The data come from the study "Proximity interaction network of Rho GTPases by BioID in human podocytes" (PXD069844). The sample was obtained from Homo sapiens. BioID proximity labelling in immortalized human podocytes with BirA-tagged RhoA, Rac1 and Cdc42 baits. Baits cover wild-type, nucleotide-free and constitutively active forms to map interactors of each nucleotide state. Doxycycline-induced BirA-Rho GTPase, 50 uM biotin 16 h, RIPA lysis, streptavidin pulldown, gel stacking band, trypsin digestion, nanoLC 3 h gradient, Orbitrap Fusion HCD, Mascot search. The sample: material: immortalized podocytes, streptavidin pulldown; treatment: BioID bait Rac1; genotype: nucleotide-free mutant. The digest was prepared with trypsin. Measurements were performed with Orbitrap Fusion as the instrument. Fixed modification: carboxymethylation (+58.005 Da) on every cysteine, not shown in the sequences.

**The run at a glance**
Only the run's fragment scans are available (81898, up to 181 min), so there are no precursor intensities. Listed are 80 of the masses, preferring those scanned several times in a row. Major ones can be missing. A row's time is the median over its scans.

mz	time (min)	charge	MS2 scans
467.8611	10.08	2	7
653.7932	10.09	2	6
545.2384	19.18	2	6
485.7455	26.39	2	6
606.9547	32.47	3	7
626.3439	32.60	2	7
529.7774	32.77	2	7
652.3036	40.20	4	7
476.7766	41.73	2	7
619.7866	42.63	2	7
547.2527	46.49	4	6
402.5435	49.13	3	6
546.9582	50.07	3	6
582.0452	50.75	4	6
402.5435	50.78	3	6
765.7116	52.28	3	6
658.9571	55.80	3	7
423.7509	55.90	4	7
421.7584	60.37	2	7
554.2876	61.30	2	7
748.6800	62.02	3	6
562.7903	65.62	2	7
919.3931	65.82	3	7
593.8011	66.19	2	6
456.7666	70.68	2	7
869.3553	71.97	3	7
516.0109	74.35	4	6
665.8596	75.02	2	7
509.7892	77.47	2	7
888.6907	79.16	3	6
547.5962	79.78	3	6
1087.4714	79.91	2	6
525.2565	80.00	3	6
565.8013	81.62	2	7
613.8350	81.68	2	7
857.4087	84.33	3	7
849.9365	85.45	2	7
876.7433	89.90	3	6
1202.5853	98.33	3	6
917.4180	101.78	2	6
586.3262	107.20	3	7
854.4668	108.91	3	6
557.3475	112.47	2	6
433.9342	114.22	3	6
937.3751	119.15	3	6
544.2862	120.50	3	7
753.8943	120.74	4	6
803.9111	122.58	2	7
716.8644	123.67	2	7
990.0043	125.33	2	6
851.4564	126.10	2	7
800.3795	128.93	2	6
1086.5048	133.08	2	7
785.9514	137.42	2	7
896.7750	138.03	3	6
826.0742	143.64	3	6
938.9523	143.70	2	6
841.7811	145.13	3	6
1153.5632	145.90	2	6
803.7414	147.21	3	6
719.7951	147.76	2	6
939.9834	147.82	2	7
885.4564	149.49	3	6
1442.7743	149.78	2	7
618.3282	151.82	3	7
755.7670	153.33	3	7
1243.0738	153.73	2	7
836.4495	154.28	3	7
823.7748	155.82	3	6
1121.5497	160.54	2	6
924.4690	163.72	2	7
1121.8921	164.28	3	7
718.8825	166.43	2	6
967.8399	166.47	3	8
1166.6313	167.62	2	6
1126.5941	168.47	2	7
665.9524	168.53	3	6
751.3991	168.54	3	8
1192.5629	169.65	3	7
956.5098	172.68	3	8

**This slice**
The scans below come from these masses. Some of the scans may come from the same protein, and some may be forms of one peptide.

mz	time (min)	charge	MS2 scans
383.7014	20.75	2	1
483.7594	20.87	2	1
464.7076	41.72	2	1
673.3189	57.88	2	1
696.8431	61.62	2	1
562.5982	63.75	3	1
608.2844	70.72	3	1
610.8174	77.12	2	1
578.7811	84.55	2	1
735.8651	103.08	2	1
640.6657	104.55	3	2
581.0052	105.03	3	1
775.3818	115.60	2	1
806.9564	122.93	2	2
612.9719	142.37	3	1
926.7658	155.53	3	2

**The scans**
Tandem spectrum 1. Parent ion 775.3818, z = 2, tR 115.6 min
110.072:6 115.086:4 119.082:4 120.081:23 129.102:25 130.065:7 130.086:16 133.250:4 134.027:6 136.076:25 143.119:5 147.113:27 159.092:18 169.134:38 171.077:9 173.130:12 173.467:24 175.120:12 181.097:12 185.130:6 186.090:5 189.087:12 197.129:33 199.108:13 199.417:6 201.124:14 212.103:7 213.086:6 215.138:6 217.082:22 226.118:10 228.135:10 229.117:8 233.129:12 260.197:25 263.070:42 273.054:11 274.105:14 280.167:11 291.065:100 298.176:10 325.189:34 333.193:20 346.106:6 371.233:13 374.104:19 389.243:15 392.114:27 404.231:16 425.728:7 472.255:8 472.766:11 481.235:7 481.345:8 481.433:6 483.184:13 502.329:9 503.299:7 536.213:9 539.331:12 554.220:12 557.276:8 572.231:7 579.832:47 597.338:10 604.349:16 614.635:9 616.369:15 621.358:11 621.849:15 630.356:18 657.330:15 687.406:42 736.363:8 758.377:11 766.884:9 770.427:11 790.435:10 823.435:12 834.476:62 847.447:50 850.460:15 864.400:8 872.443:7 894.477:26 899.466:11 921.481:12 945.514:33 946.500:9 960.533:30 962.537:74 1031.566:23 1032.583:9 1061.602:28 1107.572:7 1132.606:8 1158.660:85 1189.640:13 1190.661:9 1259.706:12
Candidate: CETPVQFANIELK [0.99]
Marked peaks:
mz,ion
147.113,y1
260.197,y2
389.243,y3
502.329,y4
616.369,y5
687.406,y6
834.476,y7
962.537,y8
1061.602,y9
1158.660,y10
579.832,y10++
1259.706,y11
630.356,y11++
291.065,b2
392.114,b3
129.102,y1-H2O
130.086,y1-NH3
371.233,y3-H2O
945.514,y8-NH3
472.766,y8-H2O++
621.358,y11-H2O++
621.849,y11-NH3++
273.054,b2-H2O
374.104,b3-H2O
134.027,a1
263.070,a2
169.134,internal PV-CO
181.097,internal TP-H2O
186.090,internal AN
197.129,internal PV
199.108,internal TP
228.135,internal VQ
280.167,internal TPV-H2O
298.176,internal TPV
325.189,internal PVQ
472.255,internal PVQF
120.081,Imm-F

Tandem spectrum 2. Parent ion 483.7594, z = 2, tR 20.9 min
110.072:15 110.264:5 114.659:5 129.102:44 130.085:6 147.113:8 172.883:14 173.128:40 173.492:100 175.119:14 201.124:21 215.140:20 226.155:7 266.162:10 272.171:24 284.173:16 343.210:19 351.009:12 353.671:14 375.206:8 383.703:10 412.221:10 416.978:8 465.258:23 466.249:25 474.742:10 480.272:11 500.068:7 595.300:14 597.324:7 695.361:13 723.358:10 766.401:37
Candidate: SLATNHPAR [0.99]
Marked peaks:
mz,ion
175.119,y1
343.210,y3
480.272,y4
695.361,y6
766.401,y7
383.703,y7++
201.124,b2
173.128,a2
110.072,Imm-H

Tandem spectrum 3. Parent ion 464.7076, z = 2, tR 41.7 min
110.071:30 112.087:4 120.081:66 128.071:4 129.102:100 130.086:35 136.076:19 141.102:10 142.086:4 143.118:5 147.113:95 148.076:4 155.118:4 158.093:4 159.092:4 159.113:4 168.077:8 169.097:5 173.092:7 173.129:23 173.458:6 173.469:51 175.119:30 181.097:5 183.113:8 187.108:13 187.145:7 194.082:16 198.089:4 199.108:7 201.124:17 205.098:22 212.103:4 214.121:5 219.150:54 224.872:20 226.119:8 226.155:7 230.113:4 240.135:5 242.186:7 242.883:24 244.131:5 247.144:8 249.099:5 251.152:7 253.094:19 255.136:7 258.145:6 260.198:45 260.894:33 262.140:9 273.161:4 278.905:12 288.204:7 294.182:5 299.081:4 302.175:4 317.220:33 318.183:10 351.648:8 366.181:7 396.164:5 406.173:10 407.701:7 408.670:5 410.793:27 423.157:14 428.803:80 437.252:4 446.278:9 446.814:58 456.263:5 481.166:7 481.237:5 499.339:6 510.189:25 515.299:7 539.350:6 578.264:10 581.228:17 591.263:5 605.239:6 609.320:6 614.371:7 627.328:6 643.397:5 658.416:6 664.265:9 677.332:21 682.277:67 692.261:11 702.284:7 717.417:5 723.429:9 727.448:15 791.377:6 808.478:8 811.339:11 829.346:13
Candidate: VFTASCDK [0.99]
Marked peaks:
mz,ion
147.113,y1
262.140,y2
423.157,y3
510.189,y4
581.228,y5
682.277,y6
829.346,y7
247.144,b2
129.102,y1-H2O
130.086,y1-NH3
244.131,y2-H2O
664.265,y6-H2O
811.339,y7-H2O
406.173,y7-H2O++
219.150,a2
120.081,Imm-F

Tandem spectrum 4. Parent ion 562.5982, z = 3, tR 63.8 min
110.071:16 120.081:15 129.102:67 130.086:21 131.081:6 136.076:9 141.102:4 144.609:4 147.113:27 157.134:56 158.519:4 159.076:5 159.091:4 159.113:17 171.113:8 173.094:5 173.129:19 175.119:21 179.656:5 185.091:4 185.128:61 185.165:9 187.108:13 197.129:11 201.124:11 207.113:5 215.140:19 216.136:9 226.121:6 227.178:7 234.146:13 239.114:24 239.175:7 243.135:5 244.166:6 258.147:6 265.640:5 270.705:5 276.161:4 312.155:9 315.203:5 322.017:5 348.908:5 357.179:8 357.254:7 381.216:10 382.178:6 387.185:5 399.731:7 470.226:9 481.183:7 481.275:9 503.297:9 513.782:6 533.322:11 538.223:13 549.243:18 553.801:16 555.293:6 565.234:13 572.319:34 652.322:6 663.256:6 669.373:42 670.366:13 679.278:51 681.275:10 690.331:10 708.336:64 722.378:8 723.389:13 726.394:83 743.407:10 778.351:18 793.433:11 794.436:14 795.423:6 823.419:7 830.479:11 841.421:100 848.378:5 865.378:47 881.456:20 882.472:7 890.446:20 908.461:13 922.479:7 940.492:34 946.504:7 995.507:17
Candidate: THPSDLGLSVNCQEK [0.99]
Marked peaks:
mz,ion
147.113,y1
276.161,y2
565.234,y4
679.278,y5
778.351,y6
865.378,y7
239.114,b2
538.223,b5
708.336,b7
908.461,b9
129.102,y1-H2O
130.086,y1-NH3
258.147,y2-H2O
387.185,y3-NH3
690.331,b7-H2O
890.446,b9-H2O
470.226,internal PSDLG
110.071,Imm-H

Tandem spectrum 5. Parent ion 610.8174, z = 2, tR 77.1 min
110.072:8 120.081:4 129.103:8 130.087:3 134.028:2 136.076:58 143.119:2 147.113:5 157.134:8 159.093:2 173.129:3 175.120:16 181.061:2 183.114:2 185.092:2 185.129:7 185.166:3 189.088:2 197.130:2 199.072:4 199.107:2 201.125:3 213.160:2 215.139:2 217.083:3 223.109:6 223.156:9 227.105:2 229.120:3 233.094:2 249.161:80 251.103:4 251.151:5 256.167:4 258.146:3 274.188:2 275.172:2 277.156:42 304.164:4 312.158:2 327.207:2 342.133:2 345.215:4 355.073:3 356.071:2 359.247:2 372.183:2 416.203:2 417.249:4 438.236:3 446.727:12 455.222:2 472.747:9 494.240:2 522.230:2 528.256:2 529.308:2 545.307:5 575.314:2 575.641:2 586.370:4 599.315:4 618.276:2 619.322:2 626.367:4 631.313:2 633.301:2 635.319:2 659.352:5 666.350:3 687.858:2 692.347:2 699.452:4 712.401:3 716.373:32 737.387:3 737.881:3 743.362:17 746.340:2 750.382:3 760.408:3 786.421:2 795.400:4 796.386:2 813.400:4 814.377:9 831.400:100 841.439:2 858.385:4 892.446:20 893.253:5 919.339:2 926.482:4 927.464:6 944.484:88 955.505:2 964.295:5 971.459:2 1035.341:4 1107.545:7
Candidate: LYLN(+0.98)GNQIER [0.99]
Marked peaks:
mz,ion
175.120,y1
304.164,y2
417.249,y3
545.307,y4
659.352,y5
716.373,y6
831.400,y7
416.203,y7++
944.484,y8
472.747,y8++
1107.545,y9
277.156,b2
814.377,y7-NH3
926.482,y8-H2O
927.464,y8-NH3
249.161,a2
201.125,internal LN(+0.98)-CO
229.120,internal LN(+0.98)
136.076,Imm-Y

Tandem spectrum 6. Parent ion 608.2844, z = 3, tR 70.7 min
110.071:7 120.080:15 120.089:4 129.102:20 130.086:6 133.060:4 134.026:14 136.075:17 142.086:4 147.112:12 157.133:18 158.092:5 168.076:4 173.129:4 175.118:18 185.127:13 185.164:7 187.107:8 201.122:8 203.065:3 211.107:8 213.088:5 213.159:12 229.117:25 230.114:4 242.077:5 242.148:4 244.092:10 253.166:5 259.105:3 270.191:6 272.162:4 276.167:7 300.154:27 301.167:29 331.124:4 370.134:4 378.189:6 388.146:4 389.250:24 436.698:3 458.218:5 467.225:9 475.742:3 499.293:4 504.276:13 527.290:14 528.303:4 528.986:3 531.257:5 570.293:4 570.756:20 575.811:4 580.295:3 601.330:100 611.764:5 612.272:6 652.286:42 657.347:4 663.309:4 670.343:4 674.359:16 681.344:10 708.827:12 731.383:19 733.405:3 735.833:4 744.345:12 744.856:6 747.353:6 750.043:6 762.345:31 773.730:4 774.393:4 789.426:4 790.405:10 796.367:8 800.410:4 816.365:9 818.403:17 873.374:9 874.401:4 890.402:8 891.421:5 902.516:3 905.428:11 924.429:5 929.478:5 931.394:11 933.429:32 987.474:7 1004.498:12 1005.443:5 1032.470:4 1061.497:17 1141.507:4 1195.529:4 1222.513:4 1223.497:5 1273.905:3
Candidate: LRQEFGSDQCPDLTR [0.99]
Marked peaks:
mz,ion
175.118,y1
276.167,y2
389.250,y3
504.276,y4
601.330,y5
301.167,y5++
762.345,y6
890.402,y7
1005.443,y8
270.191,b2
527.290,b4
674.359,b5
731.383,b6
818.403,b7
933.429,b8
467.225,b8++
1061.497,b9
531.257,b9++
1222.513,b10
611.764,b10++
158.092,y1-NH3
744.345,y6-H2O
873.374,y7-NH3
436.698,y7-H2O++
253.166,b2-NH3
800.410,b7-H2O
458.218,b8-H2O++
816.365,b14-NH3++
201.122,internal DL-CO
203.065,internal SD
213.088,internal PD
229.117,internal DL
244.092,internal DQ
331.124,internal SDQ
388.146,internal GSDQ
120.080,Imm-F

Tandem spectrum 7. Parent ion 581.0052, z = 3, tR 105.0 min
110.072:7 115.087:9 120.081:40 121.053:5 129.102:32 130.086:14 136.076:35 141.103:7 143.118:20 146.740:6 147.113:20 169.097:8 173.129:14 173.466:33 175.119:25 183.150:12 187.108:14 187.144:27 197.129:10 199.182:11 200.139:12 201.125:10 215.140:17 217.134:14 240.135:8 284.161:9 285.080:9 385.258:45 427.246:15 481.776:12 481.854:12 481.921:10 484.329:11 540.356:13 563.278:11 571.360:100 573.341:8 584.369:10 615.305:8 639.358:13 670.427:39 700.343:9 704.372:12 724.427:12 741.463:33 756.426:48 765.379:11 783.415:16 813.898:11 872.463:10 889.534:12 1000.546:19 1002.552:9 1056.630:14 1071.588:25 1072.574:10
Candidate: KALNISEPFAVSVPLR [0.99]
Marked peaks:
mz,ion
175.119,y1
385.258,y3
484.329,y4
571.360,y5
670.427,y6
741.463,y7
200.139,b2
540.356,b5
756.426,b7
427.246,b8++
1000.546,b9
1071.588,b10
724.427,y7-NH3
169.097,internal VS-H2O
173.129,internal IS-CO
187.108,internal VS
197.129,internal VP
201.125,internal IS
284.161,internal SVP
120.081,Imm-F

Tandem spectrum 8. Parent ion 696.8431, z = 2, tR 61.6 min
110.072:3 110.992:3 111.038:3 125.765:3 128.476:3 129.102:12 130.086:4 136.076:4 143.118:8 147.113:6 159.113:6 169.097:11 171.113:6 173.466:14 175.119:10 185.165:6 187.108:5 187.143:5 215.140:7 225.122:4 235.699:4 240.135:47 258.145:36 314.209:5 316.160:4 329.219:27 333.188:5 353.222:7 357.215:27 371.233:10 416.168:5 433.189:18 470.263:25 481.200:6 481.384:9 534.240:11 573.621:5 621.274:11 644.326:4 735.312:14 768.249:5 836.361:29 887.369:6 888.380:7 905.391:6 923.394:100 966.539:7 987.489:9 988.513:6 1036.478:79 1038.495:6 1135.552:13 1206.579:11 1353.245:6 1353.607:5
Candidate: VSAVISTNSTPCR [0.99]
Marked peaks:
mz,ion
175.119,y1
433.189,y3
534.240,y4
621.274,y5
735.312,y6
836.361,y7
923.394,y8
1036.478,y9
1135.552,y10
1206.579,y11
187.108,b2
258.145,b3
357.215,b4
416.168,y3-NH3
905.391,y8-H2O
169.097,b2-H2O
240.135,b3-H2O
159.113,a2
329.219,a4
143.118,internal AV-CO
171.113,internal AV
371.233,internal SAVI

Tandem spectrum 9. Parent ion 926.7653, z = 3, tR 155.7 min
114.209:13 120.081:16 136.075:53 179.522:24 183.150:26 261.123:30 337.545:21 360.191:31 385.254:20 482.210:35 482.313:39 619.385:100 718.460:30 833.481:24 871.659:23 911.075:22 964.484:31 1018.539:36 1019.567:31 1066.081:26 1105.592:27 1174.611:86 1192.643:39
Candidate: GAASAFGCDLTEYLESSGQDVPYVLK [0.60]
Marked peaks:
mz,ion
619.385,y5
718.460,y6
833.481,y7
1018.539,y9
1105.592,y10
1192.643,y11
1174.611,y11-H2O
261.123,internal PY
360.191,internal VPY
120.081,Imm-F
136.075,Imm-Y

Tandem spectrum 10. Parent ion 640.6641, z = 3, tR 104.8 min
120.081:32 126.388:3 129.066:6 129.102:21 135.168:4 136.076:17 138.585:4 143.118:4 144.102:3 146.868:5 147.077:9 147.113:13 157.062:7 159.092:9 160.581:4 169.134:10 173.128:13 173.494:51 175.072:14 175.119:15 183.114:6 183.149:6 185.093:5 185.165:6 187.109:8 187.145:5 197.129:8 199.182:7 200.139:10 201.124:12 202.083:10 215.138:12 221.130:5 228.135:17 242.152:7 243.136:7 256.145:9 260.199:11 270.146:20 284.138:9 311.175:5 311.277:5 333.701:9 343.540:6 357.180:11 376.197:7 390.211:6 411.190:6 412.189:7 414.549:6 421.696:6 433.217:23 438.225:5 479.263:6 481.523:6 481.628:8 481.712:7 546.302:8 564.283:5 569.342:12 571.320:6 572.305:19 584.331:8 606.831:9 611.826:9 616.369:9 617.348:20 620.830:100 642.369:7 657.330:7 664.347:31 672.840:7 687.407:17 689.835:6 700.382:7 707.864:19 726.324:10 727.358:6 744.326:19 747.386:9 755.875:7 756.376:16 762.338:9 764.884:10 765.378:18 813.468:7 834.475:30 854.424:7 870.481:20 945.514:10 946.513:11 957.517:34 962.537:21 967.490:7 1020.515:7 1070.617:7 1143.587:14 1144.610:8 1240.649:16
Against scan 1, the neutral mass is about 370.22 Da heavier. Shared peaks include that scan's y1, y2, y5, y6, y7 and y8. Moved by the same mass: scan 1's b3 to 762.338 (b6 here).
Candidate: ELKCETPVQFANIELK [0.98]
Marked peaks:
mz,ion
147.113,y1
260.199,y2
616.369,y5
687.407,y6
834.475,y7
962.537,y8
243.136,b2
762.338,b6
129.102,y1-H2O
945.514,y8-NH3
571.320,y10-NH3++
744.326,b6-H2O
215.138,a2
120.081,Imm-F
946.513,y8-NH3 isotope

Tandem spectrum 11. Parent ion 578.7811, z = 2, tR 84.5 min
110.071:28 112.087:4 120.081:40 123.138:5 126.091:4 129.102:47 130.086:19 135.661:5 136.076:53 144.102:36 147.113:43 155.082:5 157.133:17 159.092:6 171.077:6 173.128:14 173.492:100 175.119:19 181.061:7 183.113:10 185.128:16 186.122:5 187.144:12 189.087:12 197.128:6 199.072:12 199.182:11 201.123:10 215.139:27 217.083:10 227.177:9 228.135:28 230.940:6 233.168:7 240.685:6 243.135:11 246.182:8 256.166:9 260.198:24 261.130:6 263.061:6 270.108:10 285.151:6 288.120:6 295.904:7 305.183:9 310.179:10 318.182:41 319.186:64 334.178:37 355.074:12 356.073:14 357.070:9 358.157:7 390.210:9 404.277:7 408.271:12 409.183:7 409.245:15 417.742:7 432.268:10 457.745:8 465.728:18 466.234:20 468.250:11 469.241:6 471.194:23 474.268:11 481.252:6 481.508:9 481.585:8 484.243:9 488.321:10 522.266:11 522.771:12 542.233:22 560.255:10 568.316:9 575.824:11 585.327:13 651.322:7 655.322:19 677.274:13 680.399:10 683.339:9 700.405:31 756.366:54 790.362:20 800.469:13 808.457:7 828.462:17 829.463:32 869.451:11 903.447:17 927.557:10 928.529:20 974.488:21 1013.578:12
Candidate: ESALTLACYK [0.99]
Marked peaks:
mz,ion
147.113,y1
310.179,y2
471.194,y3
542.233,y4
655.322,y5
756.366,y6
869.451,y7
217.083,b2
288.120,b3
129.102,y1-H2O
130.086,y1-NH3
199.072,b2-H2O
270.108,b3-H2O
484.243,b5-H2O
189.087,a2
136.076,Imm-Y

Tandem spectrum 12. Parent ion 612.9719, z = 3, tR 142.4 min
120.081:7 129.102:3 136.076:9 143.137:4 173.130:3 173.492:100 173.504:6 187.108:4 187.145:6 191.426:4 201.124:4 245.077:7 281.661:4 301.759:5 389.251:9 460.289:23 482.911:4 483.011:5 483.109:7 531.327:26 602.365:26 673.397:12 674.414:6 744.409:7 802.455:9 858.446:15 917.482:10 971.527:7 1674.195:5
Candidate: LTSSVSCALDEAAAALTR [0.90]
Marked peaks:
mz,ion
389.251,y3
460.289,y4
531.327,y5
602.365,y6
673.397,y7
802.455,y8
917.482,y9
187.145,a2

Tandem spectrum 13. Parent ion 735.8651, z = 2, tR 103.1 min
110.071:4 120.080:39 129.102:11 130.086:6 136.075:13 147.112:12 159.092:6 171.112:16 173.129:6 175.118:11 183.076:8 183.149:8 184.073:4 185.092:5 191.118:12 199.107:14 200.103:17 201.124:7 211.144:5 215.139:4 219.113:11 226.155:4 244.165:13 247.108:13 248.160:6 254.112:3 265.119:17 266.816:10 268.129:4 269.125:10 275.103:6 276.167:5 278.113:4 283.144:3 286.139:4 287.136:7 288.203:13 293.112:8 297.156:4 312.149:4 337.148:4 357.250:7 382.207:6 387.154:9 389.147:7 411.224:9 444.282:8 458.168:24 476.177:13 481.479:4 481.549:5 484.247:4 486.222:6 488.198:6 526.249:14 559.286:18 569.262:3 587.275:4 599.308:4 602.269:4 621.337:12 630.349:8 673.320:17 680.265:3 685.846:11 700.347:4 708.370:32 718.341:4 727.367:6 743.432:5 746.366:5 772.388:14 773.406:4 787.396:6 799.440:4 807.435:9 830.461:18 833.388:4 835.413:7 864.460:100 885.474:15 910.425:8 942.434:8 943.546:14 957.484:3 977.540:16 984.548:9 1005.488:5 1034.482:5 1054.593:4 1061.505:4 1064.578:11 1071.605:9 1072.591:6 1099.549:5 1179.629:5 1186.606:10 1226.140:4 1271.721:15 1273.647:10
Candidate: EYNSIGVSGFEIR [0.99]
Marked peaks:
mz,ion
175.118,y1
288.203,y2
621.337,y5
708.370,y6
807.435,y7
864.460,y8
977.540,y9
1064.578,y10
293.112,b2
275.103,b2-H2O
389.147,b3-H2O
476.177,b4-H2O
265.119,a2
120.080,Imm-F
136.075,Imm-Y

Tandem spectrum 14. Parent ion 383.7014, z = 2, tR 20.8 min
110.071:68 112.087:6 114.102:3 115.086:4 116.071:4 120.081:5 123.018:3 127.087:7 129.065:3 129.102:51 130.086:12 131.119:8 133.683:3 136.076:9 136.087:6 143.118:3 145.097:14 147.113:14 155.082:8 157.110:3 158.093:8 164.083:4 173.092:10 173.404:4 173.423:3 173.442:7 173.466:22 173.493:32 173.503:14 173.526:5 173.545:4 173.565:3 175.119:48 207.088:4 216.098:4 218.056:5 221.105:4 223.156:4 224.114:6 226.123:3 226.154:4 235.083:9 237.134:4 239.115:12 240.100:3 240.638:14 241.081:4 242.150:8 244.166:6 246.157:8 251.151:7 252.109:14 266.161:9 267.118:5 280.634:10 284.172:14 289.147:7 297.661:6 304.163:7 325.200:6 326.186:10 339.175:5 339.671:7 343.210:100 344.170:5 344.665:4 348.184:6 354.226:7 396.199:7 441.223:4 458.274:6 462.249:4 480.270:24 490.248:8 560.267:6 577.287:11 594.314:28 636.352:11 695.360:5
Compared with scan 2, this peptide measures about 200.12 Da lighter. The peaks in common include scan 2's y1, y3, y4 and y6.
Candidate: ATNHPAR [0.99]
Marked peaks:
mz,ion
175.119,y1
246.157,y2
343.210,y3
480.270,y4
240.638,y4++
594.314,y5
297.661,y5++
695.360,y6
348.184,y6++
173.092,b2
157.110,y1-H2O
158.093,y1-NH3
325.200,y3-H2O
326.186,y3-NH3
577.287,y5-NH3
289.147,y5-NH3++
339.175,y6-H2O++
339.671,y6-NH3++
155.082,b2-H2O
145.097,a2
216.098,internal TN
224.114,internal NH-CO
252.109,internal NH
110.071,Imm-H
112.087,Imm-R-NH3

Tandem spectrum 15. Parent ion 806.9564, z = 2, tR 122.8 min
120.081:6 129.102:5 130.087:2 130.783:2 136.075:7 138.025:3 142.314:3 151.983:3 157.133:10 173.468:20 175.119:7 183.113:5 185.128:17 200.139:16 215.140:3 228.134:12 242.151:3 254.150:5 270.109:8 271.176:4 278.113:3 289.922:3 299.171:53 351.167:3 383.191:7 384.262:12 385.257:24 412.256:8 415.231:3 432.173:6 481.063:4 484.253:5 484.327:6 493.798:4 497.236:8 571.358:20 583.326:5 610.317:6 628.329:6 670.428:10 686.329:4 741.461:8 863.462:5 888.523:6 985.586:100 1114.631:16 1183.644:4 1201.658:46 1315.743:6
Compared with scan 7, this peptide measures about 128.10 Da lighter. Recurring here: scan 7's y1, y3, y4, y5, y6 and y7. Moved by the same mass: that scan's b5 to 412.256 (b4 here), b7 to 628.329 (b6 here).
Candidate: ALNISEPFAVSVPLR [0.99]
Marked peaks:
mz,ion
175.119,y1
385.257,y3
484.327,y4
571.358,y5
670.428,y6
741.461,y7
888.523,y8
985.586,y9
1114.631,y10
1201.658,y11
185.128,b2
299.171,b3
412.256,b4
628.329,b6
1183.644,y11-H2O
610.317,b6-H2O
157.133,a2
271.176,a3
384.262,a4
200.139,internal LN-CO
228.134,internal LN
415.231,internal PFAV
120.081,Imm-F

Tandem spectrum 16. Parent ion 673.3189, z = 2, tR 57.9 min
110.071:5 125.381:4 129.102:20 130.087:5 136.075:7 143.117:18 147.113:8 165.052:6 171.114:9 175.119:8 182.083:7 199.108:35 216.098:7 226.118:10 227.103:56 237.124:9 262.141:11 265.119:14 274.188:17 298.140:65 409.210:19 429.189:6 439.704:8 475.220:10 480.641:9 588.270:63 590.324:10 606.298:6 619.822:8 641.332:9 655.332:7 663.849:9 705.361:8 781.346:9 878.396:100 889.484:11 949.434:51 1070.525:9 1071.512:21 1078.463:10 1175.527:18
Candidate: AVPEAPGTVECSK [0.99]
Marked peaks:
mz,ion
147.113,y1
781.346,y7
878.396,y8
439.704,y8++
949.434,y9
475.220,y9++
1078.463,y10
1175.527,y11
588.270,y11++
171.114,b2
129.102,y1-H2O
130.087,y1-NH3
705.361,b8-H2O
143.117,a2
199.108,internal PE-CO
226.118,internal APG
227.103,internal PE
298.140,internal PEA

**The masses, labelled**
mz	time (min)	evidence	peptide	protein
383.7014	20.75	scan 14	ATNHPAR	ARHGAP31
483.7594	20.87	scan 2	SLATNHPAR	ARHGAP31
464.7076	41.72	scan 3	VFTASCDK	RAE1
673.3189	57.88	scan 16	AVPEAPGTVECSK	ARHGAP31
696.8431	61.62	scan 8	VSAVISTNSTPCR	ARHGAP31
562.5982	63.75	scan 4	THPSDLGLSVNCQEK	SLITRK4
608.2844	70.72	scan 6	LRQEFGSDQCPDLTR	ARHGAP31
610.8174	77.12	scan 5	LYLN(+0.98)GNQIER	SLITRK4
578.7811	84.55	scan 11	ESALTLACYK	ANKRD17 (or a close relative)
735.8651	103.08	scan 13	EYNSIGVSGFEIR	SLITRK4
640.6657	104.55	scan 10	ELKCETPVQFANIELK	SLITRK4
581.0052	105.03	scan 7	KALNISEPFAVSVPLR	ARHGAP31
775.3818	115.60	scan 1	CETPVQFANIELK	SLITRK4
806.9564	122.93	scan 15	ALNISEPFAVSVPLR	ARHGAP31
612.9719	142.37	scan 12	LTSSVSCALDEAAAALTR	ANKRD17 (or a close relative)
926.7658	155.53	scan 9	GAASAFGCDLTEYLESSGQDVPYVLK (uncertain)	ARHGAP31, if the peptide is right

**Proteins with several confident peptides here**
- Scans 1, 4, 5, 10 and 13: 5 peptides of SLIT and NTRK-like protein 4 (SLITRK4, Q8IW52). These scans cover residues 350-364, 430-439, 557-572 and 768-780 of its 837 residues.
- Scans 2, 6, 7, 8, 14, 15 and 16: 7 peptides of Rho GTPase-activating protein 31 (ARHGAP31, Q2M1Z3). These scans cover residues 67-81, 257-265, 482-510 and 562-574 of its 1444 residues. Scan 9 may belong here too.
- Scans 11 and 12: 2 peptides of Ankyrin repeat domain-containing protein 17 (ANKRD17, O75179). These scans cover residues 204-221 and 402-411 of its 2603 residues. Each could also come from a close relative.